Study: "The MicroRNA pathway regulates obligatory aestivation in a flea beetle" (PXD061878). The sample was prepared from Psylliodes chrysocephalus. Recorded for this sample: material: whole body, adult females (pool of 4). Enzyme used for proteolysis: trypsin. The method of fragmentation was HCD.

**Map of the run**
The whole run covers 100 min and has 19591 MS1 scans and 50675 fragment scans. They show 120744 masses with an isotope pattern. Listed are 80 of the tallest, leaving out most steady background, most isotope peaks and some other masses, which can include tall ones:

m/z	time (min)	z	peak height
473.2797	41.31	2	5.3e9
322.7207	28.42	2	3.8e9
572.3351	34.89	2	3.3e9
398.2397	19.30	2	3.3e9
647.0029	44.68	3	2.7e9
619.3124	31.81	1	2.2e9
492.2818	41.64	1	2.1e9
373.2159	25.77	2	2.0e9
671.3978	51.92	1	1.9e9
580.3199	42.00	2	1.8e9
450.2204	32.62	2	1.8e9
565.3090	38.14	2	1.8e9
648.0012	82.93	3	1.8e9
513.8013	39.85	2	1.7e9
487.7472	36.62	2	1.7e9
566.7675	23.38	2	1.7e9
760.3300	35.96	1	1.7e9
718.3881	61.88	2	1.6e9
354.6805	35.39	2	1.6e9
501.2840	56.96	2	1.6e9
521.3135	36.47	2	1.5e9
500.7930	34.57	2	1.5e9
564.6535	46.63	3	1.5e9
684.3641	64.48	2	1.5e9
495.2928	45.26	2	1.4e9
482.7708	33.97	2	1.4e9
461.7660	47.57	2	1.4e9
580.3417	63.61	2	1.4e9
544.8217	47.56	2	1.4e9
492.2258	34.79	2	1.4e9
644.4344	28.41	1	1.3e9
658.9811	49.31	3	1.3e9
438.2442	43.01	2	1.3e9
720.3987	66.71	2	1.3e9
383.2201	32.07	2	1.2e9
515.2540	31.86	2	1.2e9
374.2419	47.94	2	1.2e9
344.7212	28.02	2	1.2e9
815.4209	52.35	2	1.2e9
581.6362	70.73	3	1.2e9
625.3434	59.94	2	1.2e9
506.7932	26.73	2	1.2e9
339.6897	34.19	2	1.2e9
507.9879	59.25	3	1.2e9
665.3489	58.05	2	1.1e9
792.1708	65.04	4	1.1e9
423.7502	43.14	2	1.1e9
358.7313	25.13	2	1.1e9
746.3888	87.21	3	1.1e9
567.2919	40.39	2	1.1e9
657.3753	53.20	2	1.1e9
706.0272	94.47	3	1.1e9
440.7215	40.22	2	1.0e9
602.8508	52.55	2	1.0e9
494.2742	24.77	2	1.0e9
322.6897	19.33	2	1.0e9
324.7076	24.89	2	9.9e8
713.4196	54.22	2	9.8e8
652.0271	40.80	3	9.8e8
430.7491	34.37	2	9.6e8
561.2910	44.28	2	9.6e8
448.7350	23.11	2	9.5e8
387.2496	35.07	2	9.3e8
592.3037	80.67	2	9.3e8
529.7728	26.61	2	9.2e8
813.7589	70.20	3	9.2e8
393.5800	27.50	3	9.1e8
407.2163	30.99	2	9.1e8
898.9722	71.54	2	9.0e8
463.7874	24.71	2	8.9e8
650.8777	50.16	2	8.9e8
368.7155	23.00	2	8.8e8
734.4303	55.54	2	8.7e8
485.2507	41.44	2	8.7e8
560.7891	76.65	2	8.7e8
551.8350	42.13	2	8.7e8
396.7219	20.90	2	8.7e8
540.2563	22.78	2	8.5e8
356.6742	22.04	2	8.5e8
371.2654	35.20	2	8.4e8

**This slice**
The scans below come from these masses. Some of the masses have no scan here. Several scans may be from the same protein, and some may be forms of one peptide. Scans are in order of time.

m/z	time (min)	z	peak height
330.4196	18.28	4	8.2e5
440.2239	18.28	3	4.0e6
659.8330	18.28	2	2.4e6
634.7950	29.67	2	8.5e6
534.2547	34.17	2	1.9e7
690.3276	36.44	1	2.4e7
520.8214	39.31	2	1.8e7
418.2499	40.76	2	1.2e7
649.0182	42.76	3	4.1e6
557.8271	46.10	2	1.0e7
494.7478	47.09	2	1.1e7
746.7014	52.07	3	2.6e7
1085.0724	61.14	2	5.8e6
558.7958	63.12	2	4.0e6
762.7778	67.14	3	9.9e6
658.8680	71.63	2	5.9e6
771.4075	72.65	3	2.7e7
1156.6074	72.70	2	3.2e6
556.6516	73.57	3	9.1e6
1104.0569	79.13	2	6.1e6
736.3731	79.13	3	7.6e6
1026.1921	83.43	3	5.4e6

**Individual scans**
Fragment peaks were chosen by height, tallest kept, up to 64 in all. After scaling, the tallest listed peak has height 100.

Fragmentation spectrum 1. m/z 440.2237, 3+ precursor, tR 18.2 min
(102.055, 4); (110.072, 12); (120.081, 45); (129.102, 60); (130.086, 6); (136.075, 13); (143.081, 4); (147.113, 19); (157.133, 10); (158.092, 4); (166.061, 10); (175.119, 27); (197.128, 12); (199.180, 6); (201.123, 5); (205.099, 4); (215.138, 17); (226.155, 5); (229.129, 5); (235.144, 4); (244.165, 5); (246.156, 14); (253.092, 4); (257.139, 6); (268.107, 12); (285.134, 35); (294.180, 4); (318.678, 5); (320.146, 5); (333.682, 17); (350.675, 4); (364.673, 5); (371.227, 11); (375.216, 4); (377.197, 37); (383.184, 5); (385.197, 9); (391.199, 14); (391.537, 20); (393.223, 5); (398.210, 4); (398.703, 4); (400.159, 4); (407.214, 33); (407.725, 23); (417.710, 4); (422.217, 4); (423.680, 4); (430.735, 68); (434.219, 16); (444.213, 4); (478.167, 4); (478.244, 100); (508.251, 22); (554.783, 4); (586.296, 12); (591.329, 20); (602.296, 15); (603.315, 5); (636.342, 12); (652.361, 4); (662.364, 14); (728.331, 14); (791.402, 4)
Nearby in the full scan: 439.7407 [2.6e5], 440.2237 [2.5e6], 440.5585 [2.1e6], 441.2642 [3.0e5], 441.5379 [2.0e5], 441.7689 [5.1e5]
Assignment: FHDKEALTMAR (firm)
Source protein: cystathionine beta-synthase (PSYICH_LOCUS253, A0A9P0G437)
Annotation: 175.119 is y1 | 246.156 is y2 | 377.197 is y3 | 478.244 is y4 | 591.329 is y5 | 662.364 is y6 | 791.402 is y7 | 586.296 is y10^2+ | 391.199 is y10^3+ | 285.134 is b2 | 400.159 is b3 | 728.331 is b6 | 364.673 is b6^2+ | 158.092 is y1-17 | 229.129 is y2-17 | 320.146 is b5-18^2+ | 257.139 is a2 | 434.219 is parent-18^3+ | 197.128 is internal-LT-18 | 215.138 is internal-LT | 253.092 is internal-HD | 102.055 is imm. E | 110.072 is imm. H | 120.081 is imm. F | 391.537 is y10^3+ iso1

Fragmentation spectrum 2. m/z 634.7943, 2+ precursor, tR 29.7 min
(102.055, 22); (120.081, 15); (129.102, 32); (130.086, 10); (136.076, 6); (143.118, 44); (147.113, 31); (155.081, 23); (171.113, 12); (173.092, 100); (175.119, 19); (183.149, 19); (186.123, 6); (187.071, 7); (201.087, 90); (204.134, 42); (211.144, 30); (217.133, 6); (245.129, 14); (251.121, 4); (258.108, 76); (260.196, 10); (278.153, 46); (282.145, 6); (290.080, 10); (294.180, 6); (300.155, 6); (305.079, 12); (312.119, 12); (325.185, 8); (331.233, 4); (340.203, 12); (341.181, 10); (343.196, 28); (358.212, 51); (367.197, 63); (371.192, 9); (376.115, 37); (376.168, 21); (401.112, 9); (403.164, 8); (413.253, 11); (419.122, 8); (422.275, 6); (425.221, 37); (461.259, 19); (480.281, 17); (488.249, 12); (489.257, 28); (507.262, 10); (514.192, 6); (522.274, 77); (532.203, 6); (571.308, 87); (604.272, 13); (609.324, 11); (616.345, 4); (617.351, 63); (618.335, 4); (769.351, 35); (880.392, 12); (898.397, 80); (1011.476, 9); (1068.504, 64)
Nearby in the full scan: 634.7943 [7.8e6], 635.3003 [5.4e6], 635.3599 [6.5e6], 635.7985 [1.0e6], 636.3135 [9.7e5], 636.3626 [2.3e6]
Assignment: AEGIEC(cam)EIYGK (firm)
Source protein: cystathionine beta-synthase (PSYICH_LOCUS253, A0A9P0G437)
Annotation: 147.113 is y1 | 204.134 is y2 | 367.197 is y3 | 480.281 is y4 | 609.324 is y5 | 769.351 is y6 | 898.397 is y7 | 1011.476 is y8 | 1068.504 is y9 | 201.087 is b2 | 258.108 is b3 | 371.192 is b4 | 129.102 is y1-18 | 130.086 is y1-17 | 186.123 is y2-18 | 880.392 is y7-18 | 173.092 is a2 | 343.196 is a4 | 143.118 is internal-GI-28 | 171.113 is internal-GI | 187.071 is internal-EG | 282.145 is internal-EGI-18 | 290.080 is internal-EC(cam) | 300.155 is internal-EGI | 401.112 is internal-EC(cam)E-18 | 403.164 is internal-IEC(cam) | 419.122 is internal-EC(cam)E | 532.203 is internal-IEC(cam)E | 102.055 is imm. E | 136.076 is imm. Y

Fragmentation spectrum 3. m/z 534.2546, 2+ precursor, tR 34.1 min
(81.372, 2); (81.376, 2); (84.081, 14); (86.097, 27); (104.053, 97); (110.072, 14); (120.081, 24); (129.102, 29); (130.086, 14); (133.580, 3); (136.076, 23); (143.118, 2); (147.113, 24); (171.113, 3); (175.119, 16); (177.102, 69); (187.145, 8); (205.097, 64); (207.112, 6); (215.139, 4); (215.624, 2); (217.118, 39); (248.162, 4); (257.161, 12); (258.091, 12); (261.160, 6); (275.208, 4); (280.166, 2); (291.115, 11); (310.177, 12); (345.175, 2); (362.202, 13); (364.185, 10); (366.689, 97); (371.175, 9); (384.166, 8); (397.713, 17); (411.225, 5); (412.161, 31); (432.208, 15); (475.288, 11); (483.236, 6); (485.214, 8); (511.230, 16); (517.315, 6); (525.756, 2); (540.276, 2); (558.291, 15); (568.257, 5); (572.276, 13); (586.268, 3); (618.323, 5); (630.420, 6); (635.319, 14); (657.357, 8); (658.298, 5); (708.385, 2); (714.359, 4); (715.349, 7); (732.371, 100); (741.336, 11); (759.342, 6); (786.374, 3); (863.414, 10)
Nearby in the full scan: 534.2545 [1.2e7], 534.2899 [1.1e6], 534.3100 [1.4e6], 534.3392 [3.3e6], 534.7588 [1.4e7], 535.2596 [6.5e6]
Assignment: GFMPC(cam)INTK (firm)
Source protein: cystathionine beta-synthase (PSYICH_LOCUS253, A0A9P0G437)
Annotation: 147.113 is y1 | 248.162 is y2 | 362.202 is y3 | 475.288 is y4 | 635.319 is y5 | 732.371 is y6 | 366.689 is y6^2+ | 863.414 is y7 | 432.208 is y7^2+ | 205.097 is b2 | 129.102 is y1-18 | 130.086 is y1-17 | 345.175 is y3-17 | 714.359 is y6-18 | 715.349 is y6-17 | 177.102 is a2 | 258.091 is internal-PC(cam) | 371.175 is internal-PC(cam)I | 485.214 is internal-PC(cam)IN | 586.268 is internal-PC(cam)INT | 84.081 is imm. K-17 | 86.097 is imm. L/I | 104.053 is imm. M | 120.081 is imm. F

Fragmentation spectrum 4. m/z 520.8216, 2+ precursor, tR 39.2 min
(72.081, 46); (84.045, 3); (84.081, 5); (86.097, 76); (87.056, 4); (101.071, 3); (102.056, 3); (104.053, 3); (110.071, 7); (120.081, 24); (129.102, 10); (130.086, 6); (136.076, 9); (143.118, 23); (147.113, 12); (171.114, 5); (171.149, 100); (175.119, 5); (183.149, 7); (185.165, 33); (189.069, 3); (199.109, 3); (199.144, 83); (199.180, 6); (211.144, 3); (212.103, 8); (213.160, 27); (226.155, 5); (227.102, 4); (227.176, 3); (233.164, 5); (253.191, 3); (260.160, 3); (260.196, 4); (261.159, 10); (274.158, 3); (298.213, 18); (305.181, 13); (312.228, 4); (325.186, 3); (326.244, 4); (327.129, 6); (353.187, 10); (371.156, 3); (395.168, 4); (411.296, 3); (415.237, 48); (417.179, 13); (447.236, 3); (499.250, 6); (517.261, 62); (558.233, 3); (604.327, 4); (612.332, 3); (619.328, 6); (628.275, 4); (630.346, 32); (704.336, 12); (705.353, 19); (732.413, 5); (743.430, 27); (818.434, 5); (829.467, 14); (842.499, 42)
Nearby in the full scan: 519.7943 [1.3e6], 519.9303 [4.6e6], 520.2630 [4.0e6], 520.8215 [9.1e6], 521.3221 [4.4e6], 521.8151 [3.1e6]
Assignment: VVVLLPDGTK (firm)
Source protein: cystathionine beta-synthase (PSYICH_LOCUS253, A0A9P0G437)
Annotation: 147.113 is y1 | 305.181 is y3 | 517.261 is y5 | 630.346 is y6 | 743.430 is y7 | 842.499 is y8 | 199.144 is b2 | 298.213 is b3 | 411.296 is b4 | 129.102 is y1-18 | 130.086 is y1-17 | 499.250 is y5-18 | 612.332 is y6-18 | 171.149 is a2 | 183.149 is internal-LP-28 | 185.165 is internal-VL-28 | 199.180 is internal-LL-28 | 211.144 is internal-LP | 213.160 is internal-VL | 227.176 is internal-LL | 312.228 is internal-VVL | 326.244 is internal-VLL | 371.156 is internal-PDGT | 72.081 is imm. V | 84.081 is imm. K-17 | 86.097 is imm. L/I

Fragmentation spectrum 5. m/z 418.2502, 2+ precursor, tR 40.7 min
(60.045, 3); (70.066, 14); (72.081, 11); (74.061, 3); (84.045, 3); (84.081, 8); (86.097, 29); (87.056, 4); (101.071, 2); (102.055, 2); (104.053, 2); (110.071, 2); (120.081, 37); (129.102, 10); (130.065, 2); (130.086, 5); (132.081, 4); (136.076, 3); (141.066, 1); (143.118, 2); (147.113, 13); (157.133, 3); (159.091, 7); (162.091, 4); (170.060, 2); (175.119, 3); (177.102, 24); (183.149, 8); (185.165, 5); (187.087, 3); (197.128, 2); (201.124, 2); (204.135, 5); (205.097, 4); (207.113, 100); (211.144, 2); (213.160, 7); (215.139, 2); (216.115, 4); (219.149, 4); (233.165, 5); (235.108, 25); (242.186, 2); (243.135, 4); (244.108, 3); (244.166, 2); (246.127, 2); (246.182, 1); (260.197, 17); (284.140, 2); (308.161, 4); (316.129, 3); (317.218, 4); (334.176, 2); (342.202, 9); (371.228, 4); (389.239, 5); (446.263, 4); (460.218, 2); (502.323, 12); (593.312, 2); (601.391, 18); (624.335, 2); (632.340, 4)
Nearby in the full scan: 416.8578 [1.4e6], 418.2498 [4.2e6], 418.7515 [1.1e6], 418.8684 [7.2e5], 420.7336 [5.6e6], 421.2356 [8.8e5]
Assignment: SFVLEIK (firm)
Source protein: RWD domain-containing protein (PSYICH_LOCUS5079, A0A9P0GC89)
Annotation: 147.113 is y1 | 260.197 is y2 | 389.239 is y3 | 502.323 is y4 | 601.391 is y5 | 235.108 is b2 | 334.176 is b3 | 129.102 is y1-18 | 130.086 is y1-17 | 242.186 is y2-18 | 371.228 is y3-18 | 60.045 is a1 | 207.113 is a2 | 185.165 is internal-VL-28 | 213.160 is internal-VL | 215.139 is internal-LE-28 | 243.135 is internal-LE | 342.202 is internal-VLE | 72.081 is imm. V | 84.045 is imm. E-18 | 84.081 is imm. K-17 | 86.097 is imm. L/I | 102.055 is imm. E | 120.081 is imm. F

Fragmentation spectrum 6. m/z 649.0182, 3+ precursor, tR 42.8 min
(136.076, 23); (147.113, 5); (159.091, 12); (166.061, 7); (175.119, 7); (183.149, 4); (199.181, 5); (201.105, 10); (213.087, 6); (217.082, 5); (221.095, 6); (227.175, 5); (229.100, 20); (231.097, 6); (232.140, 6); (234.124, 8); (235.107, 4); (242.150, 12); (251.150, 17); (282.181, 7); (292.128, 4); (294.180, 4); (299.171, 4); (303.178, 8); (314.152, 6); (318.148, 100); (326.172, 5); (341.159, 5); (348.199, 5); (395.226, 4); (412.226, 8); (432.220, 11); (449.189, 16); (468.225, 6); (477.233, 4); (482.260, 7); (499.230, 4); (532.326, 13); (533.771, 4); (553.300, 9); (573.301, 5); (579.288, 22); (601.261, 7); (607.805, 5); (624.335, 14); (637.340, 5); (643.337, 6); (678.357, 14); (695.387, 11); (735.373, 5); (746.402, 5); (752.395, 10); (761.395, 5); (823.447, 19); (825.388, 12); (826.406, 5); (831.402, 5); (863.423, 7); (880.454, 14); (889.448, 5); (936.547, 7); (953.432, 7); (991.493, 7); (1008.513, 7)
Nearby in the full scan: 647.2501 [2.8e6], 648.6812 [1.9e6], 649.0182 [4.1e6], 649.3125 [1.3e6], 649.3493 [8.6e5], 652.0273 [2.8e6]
Assignment: IHPLAYQLQQQAASTFK via the M+1 peak (firm)
Source protein: Casein kinase II subunit beta (PSYICH_LOCUS1508, A0A9P0CJ64)
Annotation: 147.113 is y1 | 294.180 is y2 | 395.226 is y3 | 482.260 is y4 | 553.300 is y5 | 624.335 is y6 | 752.395 is y7 | 880.454 is y8 | 1008.513 is y9 | 251.150 is b2 | 348.199 is b3 | 532.326 is b5 | 695.387 is b6 | 823.447 is b7 | 412.226 is b7^2+ | 735.373 is y7-17 | 863.423 is y8-17 | 432.220 is y8-17^2+ | 991.493 is y9-17 | 282.181 is internal-PLA | 573.301 is internal-PLAYQ | 136.076 is imm. Y

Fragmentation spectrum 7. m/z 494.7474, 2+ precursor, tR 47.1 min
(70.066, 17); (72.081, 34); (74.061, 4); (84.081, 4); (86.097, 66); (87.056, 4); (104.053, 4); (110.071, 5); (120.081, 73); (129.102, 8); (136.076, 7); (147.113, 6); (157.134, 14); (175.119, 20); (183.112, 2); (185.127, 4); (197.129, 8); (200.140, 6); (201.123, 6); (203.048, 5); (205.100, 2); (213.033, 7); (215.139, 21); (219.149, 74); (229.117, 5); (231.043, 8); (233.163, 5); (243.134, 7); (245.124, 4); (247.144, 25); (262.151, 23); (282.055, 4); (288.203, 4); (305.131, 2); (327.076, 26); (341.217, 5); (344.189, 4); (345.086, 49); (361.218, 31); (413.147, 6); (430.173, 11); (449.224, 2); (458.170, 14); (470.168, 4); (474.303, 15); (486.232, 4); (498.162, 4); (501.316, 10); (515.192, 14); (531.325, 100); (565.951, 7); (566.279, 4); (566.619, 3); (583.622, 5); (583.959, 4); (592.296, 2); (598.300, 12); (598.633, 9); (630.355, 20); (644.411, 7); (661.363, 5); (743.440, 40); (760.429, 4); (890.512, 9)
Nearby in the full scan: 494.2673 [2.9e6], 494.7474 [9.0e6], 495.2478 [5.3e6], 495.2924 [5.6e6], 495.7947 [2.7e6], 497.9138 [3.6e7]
Assignment: C(pyrocam)SNLGLVSR (fair)
Source protein: cystathionine beta-synthase (PSYICH_LOCUS253, A0A9P0G437), if the peptide is right
Annotation: 175.119 is y1 | 262.151 is y2 | 361.218 is y3 | 474.303 is y4 | 531.325 is y5 | 644.411 is y6 | 231.043 is b2 | 345.086 is b3 | 458.170 is b4 | 515.192 is b5 | 245.124 is y2-17 | 344.189 is y3-17 | 213.033 is b2-18 | 327.076 is b3-18 | 498.162 is b5-17 | 203.048 is a2 | 430.173 is a4 | 486.232 is parent-17^2+ | 72.081 is imm. V | 86.097 is imm. L/I | 87.056 is imm. N

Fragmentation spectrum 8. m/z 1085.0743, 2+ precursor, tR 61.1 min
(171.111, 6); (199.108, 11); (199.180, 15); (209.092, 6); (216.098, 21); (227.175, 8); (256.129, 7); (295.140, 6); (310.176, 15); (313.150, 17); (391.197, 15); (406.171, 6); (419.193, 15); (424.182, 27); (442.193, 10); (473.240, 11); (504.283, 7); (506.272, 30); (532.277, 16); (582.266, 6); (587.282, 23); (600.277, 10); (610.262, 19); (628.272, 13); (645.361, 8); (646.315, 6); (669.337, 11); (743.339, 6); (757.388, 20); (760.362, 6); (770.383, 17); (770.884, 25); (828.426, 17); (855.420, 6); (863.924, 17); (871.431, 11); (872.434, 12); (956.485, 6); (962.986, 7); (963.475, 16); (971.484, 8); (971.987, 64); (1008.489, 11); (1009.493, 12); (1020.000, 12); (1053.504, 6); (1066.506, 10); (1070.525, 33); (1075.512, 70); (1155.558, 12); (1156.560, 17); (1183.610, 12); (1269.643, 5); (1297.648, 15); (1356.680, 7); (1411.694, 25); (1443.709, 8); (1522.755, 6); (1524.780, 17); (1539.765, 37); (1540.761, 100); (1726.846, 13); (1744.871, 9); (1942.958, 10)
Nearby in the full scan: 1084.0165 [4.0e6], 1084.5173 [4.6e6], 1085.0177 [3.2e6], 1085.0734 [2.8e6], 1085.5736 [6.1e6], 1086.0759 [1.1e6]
Assignment: unassigned
Some peaks fit a peptide that may have been co-isolated: EPSQWPSSIFHTTYPFSR/2 at m/z 1084.01, with 442.193 is b4 | 506.272 is y4 | 628.272 is b5 | 669.337 is y5 | 770.383 is y6 | 871.431 is y7 | 1008.489 is y8 | 1155.558 is y9 | 1539.765 is y13

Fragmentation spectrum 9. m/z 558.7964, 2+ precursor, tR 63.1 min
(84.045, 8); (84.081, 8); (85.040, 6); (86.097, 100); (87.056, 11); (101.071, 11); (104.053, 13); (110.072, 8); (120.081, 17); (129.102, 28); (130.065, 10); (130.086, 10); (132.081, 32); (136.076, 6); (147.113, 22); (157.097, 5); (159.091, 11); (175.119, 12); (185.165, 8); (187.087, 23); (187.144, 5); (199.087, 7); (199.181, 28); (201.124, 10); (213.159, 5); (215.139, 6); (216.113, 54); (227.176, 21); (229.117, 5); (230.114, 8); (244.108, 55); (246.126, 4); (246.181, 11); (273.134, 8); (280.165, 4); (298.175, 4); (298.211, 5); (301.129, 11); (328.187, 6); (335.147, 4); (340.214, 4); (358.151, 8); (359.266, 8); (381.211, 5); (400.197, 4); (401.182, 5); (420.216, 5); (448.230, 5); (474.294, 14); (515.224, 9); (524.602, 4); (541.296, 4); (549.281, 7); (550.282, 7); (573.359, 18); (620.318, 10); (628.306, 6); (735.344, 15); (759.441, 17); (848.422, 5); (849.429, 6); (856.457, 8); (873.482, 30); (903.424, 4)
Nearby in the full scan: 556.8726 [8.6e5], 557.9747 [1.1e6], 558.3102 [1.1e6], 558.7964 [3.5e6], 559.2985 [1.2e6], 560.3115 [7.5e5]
Assignment: GWNWVDIVK (firm)
Source protein: RWD domain-containing protein (PSYICH_LOCUS5079, A0A9P0GC89)
Annotation: 147.113 is y1 | 246.181 is y2 | 359.266 is y3 | 474.294 is y4 | 573.359 is y5 | 759.441 is y6 | 873.482 is y7 | 244.108 is b2 | 358.151 is b3 | 129.102 is y1-18 | 130.086 is y1-17 | 856.457 is y7-17 | 216.113 is a2 | 550.282 is parent-17^2+ | 185.165 is internal-IV-28 | 201.124 is internal-DI-28 | 213.159 is internal-IV | 229.117 is internal-DI | 273.134 is internal-WN-28 | 301.129 is internal-WN | 328.187 is internal-VDI | 400.197 is internal-NWV | 401.182 is internal-WVD | 515.224 is internal-NWVD | 84.081 is imm. K-17 | 86.097 is imm. L/I | 87.056 is imm. N | 159.091 is imm. W
Probable co-eluting peptide: IIAPSLTQIDATLC(cam)R/3 at m/z 557.97, with 175.119 is y1 | 227.176 is b2 | 298.211 is b3 | 335.147 is y2 | 448.230 is y3 | 549.281 is y4 | 620.318 is y5 | 735.344 is y6

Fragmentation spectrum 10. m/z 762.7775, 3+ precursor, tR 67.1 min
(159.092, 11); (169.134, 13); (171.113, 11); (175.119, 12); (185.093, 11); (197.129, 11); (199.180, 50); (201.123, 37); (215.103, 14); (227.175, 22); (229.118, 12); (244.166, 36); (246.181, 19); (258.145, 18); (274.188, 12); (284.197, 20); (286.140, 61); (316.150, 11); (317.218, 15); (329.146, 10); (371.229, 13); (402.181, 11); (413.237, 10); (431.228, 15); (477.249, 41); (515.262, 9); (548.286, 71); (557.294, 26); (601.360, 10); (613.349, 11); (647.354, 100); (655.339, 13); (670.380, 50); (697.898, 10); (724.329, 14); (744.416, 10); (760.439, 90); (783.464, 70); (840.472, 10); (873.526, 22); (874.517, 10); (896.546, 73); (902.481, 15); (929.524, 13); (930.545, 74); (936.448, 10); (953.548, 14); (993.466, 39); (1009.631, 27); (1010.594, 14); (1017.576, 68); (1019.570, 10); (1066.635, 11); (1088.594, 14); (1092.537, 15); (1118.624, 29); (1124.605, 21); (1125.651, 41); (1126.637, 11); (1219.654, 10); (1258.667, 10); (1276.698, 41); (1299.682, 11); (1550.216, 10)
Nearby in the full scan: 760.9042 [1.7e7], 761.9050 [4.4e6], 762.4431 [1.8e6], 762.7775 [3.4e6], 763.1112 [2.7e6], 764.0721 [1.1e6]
Assignment: LIKEEGLLIGTTSGLLVAC(cam)AVK via the M+1 peak (firm)
Source protein: cystathionine beta-synthase (PSYICH_LOCUS253, A0A9P0G437)
Annotation: 246.181 is y2 | 317.218 is y3 | 477.249 is y4 | 548.286 is y5 | 647.354 is y6 | 760.439 is y7 | 873.526 is y8 | 930.545 is y9 | 1017.576 is y10 | 1118.624 is y11 | 1276.698 is y13 | 227.175 is b2 | 670.380 is b6 | 783.464 is b7 | 896.546 is b8 | 1009.631 is b9 | 169.134 is b3-18^2+ | 697.898 is b14-18^2+ | 199.180 is a2 | 171.113 is internal-GL | 258.145 is internal-KE | 284.197 is internal-GLL | 371.229 is internal-IKE | 402.181 is internal-VAC(cam)A | 413.237 is internal-EGLL

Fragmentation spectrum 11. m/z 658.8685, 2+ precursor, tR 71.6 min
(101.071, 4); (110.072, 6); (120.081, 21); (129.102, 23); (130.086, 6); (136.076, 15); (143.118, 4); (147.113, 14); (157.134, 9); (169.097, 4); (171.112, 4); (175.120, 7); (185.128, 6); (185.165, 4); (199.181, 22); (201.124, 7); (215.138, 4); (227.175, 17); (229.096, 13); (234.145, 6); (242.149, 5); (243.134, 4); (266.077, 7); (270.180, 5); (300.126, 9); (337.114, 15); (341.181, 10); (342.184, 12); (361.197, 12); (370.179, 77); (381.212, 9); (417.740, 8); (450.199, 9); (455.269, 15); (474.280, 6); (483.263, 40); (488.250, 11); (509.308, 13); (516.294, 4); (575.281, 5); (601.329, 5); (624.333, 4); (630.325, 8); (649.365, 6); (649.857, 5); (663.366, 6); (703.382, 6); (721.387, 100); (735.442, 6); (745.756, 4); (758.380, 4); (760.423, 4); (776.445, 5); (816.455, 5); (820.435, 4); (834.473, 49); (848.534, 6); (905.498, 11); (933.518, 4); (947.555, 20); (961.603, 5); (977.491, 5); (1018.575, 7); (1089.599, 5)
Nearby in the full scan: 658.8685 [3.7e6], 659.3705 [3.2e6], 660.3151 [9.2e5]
Assignment: C(pyrocam)IIILPDKFSK (fair)
Source protein: cystathionine beta-synthase (PSYICH_LOCUS253, A0A9P0G437), if the peptide is right
Annotation: 147.113 is y1 | 234.145 is y2 | 381.212 is y3 | 509.308 is y4 | 624.333 is y5 | 721.387 is y6 | 361.197 is y6^2+ | 834.473 is y7 | 417.740 is y7^2+ | 947.555 is y8 | 474.280 is y8^2+ | 370.179 is b3 | 483.263 is b4 | 129.102 is y1-18 | 130.086 is y1-17 | 703.382 is y6-18 | 816.455 is y7-18 | 342.184 is a3 | 455.269 is a4 | 649.857 is parent-18^2+ | 199.181 is internal-II-28 | 227.175 is internal-II | 341.181 is internal-PDK | 488.250 is internal-PDKF | 575.281 is internal-PDKFS | 120.081 is imm. F

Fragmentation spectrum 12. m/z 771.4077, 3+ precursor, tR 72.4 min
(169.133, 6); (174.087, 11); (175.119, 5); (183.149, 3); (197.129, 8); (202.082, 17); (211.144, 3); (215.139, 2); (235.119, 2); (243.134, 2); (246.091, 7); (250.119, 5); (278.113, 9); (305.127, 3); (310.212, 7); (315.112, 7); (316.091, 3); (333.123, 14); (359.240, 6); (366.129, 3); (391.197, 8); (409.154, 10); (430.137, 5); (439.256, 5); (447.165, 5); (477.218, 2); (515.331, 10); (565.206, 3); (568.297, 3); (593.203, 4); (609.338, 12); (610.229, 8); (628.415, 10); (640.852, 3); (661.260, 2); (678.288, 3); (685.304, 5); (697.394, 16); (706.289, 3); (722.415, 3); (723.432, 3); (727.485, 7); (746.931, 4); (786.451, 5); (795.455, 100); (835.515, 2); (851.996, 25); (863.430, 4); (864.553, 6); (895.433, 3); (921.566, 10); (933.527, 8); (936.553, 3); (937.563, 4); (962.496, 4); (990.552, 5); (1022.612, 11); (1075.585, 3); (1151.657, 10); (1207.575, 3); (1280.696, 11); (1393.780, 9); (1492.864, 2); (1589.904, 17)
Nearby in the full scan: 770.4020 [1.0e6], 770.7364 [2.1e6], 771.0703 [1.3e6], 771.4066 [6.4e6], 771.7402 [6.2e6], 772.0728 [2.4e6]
Assignment: NSMNYLPVLEETGHVIGVAIR (firm)
Source protein: cystathionine beta-synthase (PSYICH_LOCUS253, A0A9P0G437)
Annotation: 175.119 is y1 | 359.240 is y3 | 515.331 is y5 | 628.415 is y6 | 727.485 is y7 | 921.566 is y9 | 1022.612 is y10 | 1151.657 is y11 | 1280.696 is y12 | 640.852 is y12^2+ | 1393.780 is y13 | 697.394 is y13^2+ | 746.931 is y14^2+ | 1589.904 is y15 | 795.455 is y15^2+ | 851.996 is y16^2+ | 933.527 is y17^2+ | 990.552 is y18^2+ | 202.082 is b2 | 333.123 is b3 | 447.165 is b4 | 610.229 is b5 | 786.451 is y15-18^2+ | 315.112 is b3-18 | 430.137 is b4-17 | 593.203 is b5-17 | 706.289 is b6-17 | 174.087 is a2 | 305.127 is a3 | 169.133 is internal-PV-28 | 183.149 is internal-LP-28 | 197.129 is internal-PV | 211.144 is internal-LP | 215.139 is internal-LE-28 | 243.134 is internal-LE | 246.091 is internal-MN | 250.119 is internal-NY-28 | 278.113 is internal-NY | 310.212 is internal-LPV | 391.197 is internal-NYL | 409.154 is internal-MNY | 439.256 is internal-PVLE | 568.297 is internal-PVLEE

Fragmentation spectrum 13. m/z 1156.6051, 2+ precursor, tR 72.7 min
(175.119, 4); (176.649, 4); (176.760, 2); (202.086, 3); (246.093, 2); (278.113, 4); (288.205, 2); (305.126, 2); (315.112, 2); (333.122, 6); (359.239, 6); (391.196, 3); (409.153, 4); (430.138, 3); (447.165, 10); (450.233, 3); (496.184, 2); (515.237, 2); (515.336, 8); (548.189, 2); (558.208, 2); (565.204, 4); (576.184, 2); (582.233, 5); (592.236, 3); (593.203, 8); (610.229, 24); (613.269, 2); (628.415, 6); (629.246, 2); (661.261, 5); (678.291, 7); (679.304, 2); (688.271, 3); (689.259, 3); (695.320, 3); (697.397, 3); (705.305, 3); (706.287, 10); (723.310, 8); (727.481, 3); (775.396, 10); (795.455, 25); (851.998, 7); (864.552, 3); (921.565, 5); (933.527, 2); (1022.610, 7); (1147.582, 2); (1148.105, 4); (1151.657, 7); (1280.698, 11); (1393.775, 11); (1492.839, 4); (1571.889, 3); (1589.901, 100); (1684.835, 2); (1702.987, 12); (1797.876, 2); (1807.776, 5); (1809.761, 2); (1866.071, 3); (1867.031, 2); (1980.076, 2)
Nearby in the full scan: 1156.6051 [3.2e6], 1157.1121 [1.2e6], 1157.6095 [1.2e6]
Same neutral mass as scan 12, at another charge and at about the same time. The peaks in common include that scan's y11, y12, y13, y13^2+, y15, y15^2+, y16^2+ and y17^2+.
Assignment: NSMNYLPVLEETGHVIGVAIR (firm)
Source protein: cystathionine beta-synthase (PSYICH_LOCUS253, A0A9P0G437)
Annotation: 175.119 is y1 | 288.205 is y2 | 359.239 is y3 | 515.336 is y5 | 628.415 is y6 | 727.481 is y7 | 864.552 is y8 | 921.565 is y9 | 1022.610 is y10 | 1151.657 is y11 | 1280.698 is y12 | 1393.775 is y13 | 697.397 is y13^2+ | 1492.839 is y14 | 1589.901 is y15 | 795.455 is y15^2+ | 1702.987 is y16 | 851.998 is y16^2+ | 1866.071 is y17 | 933.527 is y17^2+ | 1980.076 is y18 | 202.086 is b2 | 333.122 is b3 | 447.165 is b4 | 610.229 is b5 | 723.310 is b6 | 1797.876 is b16 | 1571.889 is y15-18 | 315.112 is b3-18 | 430.138 is b4-17 | 593.203 is b5-17 | 705.305 is b6-18 | 706.287 is b6-17 | 305.126 is a3 | 582.233 is a5 | 695.320 is a6 | 1148.105 is parent-17^2+ | 246.093 is internal-MN | 278.113 is internal-NY | 391.196 is internal-NYL | 409.153 is internal-MNY | 496.184 is internal-SMNY

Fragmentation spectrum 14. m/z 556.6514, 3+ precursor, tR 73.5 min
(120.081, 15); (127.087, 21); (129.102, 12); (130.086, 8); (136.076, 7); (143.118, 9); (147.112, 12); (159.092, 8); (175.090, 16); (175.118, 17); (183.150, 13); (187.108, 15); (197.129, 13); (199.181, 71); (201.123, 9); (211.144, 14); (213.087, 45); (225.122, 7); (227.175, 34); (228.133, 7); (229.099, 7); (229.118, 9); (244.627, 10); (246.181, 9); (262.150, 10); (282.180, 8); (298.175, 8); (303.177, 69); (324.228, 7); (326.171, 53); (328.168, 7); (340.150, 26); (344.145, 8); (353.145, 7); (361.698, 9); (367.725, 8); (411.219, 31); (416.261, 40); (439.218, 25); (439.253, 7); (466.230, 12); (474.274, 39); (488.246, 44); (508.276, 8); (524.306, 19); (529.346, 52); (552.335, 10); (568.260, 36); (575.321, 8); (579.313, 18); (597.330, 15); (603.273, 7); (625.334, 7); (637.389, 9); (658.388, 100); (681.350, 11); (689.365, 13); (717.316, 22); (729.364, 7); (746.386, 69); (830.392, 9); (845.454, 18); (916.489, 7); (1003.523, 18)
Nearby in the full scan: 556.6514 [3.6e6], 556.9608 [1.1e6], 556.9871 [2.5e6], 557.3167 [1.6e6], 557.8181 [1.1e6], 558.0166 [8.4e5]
Assignment: ILPDILSAVGNTPMVK (firm)
Source protein: cystathionine beta-synthase (PSYICH_LOCUS253, A0A9P0G437)
Annotation: 147.112 is y1 | 246.181 is y2 | 474.274 is y4 | 575.321 is y5 | 689.365 is y6 | 746.386 is y7 | 845.454 is y8 | 916.489 is y9 | 1003.523 is y10 | 227.175 is b2 | 324.228 is b3 | 439.253 is b4 | 552.335 is b5 | 129.102 is y1-18 | 130.086 is y1-17 | 729.364 is y7-17 | 199.181 is a2 | 228.133 is internal-AVG | 326.171 is internal-LPD | 328.168 is internal-PMV

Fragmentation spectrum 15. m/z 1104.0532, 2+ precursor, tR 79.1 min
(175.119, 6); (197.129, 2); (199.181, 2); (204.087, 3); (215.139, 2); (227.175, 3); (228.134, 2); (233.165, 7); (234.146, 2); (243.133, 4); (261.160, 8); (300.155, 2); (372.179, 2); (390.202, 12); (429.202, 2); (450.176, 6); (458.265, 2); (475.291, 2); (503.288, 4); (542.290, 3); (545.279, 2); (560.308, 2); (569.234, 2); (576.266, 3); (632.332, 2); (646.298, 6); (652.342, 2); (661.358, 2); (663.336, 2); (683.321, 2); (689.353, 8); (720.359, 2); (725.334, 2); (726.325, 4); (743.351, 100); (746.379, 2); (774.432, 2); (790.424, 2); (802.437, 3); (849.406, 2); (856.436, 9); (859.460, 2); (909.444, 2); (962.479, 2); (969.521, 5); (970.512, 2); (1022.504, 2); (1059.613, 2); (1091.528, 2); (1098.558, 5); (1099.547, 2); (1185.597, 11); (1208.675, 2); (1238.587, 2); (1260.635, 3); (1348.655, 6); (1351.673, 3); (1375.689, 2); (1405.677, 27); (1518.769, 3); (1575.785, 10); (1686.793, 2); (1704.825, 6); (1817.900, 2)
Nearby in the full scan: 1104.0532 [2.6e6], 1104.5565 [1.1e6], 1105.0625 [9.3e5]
Assignment: FIEIEGIGYSELLPPVC(cam)DR (firm)
Source protein: cystathionine beta-synthase (PSYICH_LOCUS253, A0A9P0G437)
Annotation: 175.119 is y1 | 450.176 is y3 | 646.298 is y5 | 743.351 is y6 | 856.436 is y7 | 969.521 is y8 | 1098.558 is y9 | 1185.597 is y10 | 1348.655 is y11 | 1405.677 is y12 | 1518.769 is y13 | 1575.785 is y14 | 1704.825 is y15 | 1817.900 is y16 | 909.444 is y16^2+ | 261.160 is b2 | 390.202 is b3 | 503.288 is b4 | 632.332 is b5 | 689.353 is b6 | 802.437 is b7 | 859.460 is b8 | 1022.504 is b9 | 1238.587 is b11 | 1351.673 is b12 | 725.334 is y6-18 | 726.325 is y6-17 | 1686.793 is y15-18 | 1091.528 is b10-18 | 233.165 is a2 | 475.291 is a4 | 661.358 is a6 | 197.129 is internal-PV | 199.181 is internal-LL-28 | 215.139 is internal-IE-28 | 227.175 is internal-LL | 228.134 is internal-GIG | 243.133 is internal-IE | 300.155 is internal-IEG | 372.179 is internal-EIE | 569.234 is internal-PPVC(cam)D

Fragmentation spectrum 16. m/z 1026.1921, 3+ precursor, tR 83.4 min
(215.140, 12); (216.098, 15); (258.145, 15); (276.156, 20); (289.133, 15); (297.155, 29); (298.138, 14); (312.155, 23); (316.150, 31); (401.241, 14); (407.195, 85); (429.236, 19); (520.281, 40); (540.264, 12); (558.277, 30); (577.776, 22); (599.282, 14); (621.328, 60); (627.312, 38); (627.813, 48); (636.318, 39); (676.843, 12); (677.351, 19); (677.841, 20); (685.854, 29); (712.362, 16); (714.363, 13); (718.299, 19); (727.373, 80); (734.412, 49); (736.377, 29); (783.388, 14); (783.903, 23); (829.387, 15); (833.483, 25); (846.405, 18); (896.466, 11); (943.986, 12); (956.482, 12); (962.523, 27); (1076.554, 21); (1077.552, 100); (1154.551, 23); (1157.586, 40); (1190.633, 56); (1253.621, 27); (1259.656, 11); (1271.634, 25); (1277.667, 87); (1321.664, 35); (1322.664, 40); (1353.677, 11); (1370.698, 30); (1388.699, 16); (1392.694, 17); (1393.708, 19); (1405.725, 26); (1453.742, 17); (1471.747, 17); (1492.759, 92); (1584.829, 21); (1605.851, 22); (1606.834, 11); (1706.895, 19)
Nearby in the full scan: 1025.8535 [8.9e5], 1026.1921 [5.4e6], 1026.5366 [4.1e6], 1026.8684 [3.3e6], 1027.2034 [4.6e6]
Assignment: VTDLEC(cam)KPTINVTISQSLDEVLTIMEK (good)
Source protein: cystathionine beta-synthase (PSYICH_LOCUS253, A0A9P0G437)
Annotation: 276.156 is y2 | 407.195 is y3 | 520.281 is y4 | 621.328 is y5 | 734.412 is y6 | 833.483 is y7 | 962.523 is y8 | 1077.552 is y9 | 1190.633 is y10 | 1277.667 is y11 | 1405.725 is y12 | 1492.759 is y13 | 1605.851 is y14 | 1706.895 is y15 | 316.150 is b3 | 429.236 is b4 | 558.277 is b5 | 846.405 is b7 | 1157.586 is b10 | 1271.634 is b11 | 636.318 is b11^2+ | 1370.698 is b12 | 685.854 is b12^2+ | 1471.747 is b13 | 736.377 is b13^2+ | 1584.829 is b14 | 943.986 is b17^2+ | 258.145 is y2-18 | 1259.656 is y11-18 | 1388.699 is y12-17 | 298.138 is b3-18 | 540.264 is b5-18 | 1253.621 is b11-18 | 627.312 is b11-18^2+ | 1353.677 is b12-17 | 676.843 is b12-18^2+ | 1453.742 is b13-18 | 727.373 is b13-18^2+ | 401.241 is a4 | 215.140 is internal-TI | 216.098 is internal-SQ | 289.133 is internal-C(cam)K | 627.813 is b11-18^2+ iso1

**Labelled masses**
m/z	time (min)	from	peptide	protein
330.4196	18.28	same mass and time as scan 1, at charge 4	FHDKEALTMAR	cystathionine beta-synthase (A0A9P0G437)
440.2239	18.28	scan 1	FHDKEALTMAR	cystathionine beta-synthase (A0A9P0G437)
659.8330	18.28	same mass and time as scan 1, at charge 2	FHDKEALTMAR	cystathionine beta-synthase (A0A9P0G437)
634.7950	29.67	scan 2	AEGIEC(cam)EIYGK	cystathionine beta-synthase (A0A9P0G437)
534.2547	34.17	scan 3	GFMPC(cam)INTK	cystathionine beta-synthase (A0A9P0G437)
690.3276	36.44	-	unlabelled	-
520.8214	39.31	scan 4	VVVLLPDGTK	cystathionine beta-synthase (A0A9P0G437)
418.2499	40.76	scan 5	SFVLEIK	RWD domain-containing protein (A0A9P0GC89)
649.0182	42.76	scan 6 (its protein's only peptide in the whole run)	IHPLAYQLQQQAASTFK via the M+1 peak	Casein kinase II subunit beta (A0A9P0CJ64) (rests on one peptide)
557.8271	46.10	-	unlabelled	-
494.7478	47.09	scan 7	C(pyrocam)SNLGLVSR (uncertain)	cystathionine beta-synthase (A0A9P0G437), if the peptide is right
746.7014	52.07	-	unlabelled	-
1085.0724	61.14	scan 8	unlabelled	-
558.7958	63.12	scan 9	GWNWVDIVK	RWD domain-containing protein (A0A9P0GC89)
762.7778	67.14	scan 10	LIKEEGLLIGTTSGLLVAC(cam)AVK via the M+1 peak	cystathionine beta-synthase (A0A9P0G437)
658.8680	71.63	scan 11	C(pyrocam)IIILPDKFSK (uncertain)	cystathionine beta-synthase (A0A9P0G437), if the peptide is right
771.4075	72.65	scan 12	NSMNYLPVLEETGHVIGVAIR	cystathionine beta-synthase (A0A9P0G437)
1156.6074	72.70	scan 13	NSMNYLPVLEETGHVIGVAIR	cystathionine beta-synthase (A0A9P0G437)
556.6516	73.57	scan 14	ILPDILSAVGNTPMVK	cystathionine beta-synthase (A0A9P0G437)
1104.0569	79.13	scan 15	FIEIEGIGYSELLPPVC(cam)DR	cystathionine beta-synthase (A0A9P0G437)
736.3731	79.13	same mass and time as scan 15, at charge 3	FIEIEGIGYSELLPPVC(cam)DR	cystathionine beta-synthase (A0A9P0G437)
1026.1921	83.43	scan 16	VTDLEC(cam)KPTINVTISQSLDEVLTIMEK	cystathionine beta-synthase (A0A9P0G437)

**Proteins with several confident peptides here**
- Scans 1, 2, 3, 4, 10, 12, 13, 14, 15 and 16: 9 peptides of cystathionine beta-synthase (PSYICH_LOCUS253, A0A9P0G437). These scans cover residues 47-62, 69-79, 271-289, 298-308, 310-331, 344-353, 369-377 and 386-433 of its 512 residues. Scans 7 and 11 may belong here too.
- Scans 5 and 9: 2 peptides of RWD domain-containing protein (PSYICH_LOCUS5079, A0A9P0GC89). These scans cover residues 44-50 and 167-175 of its 189 residues.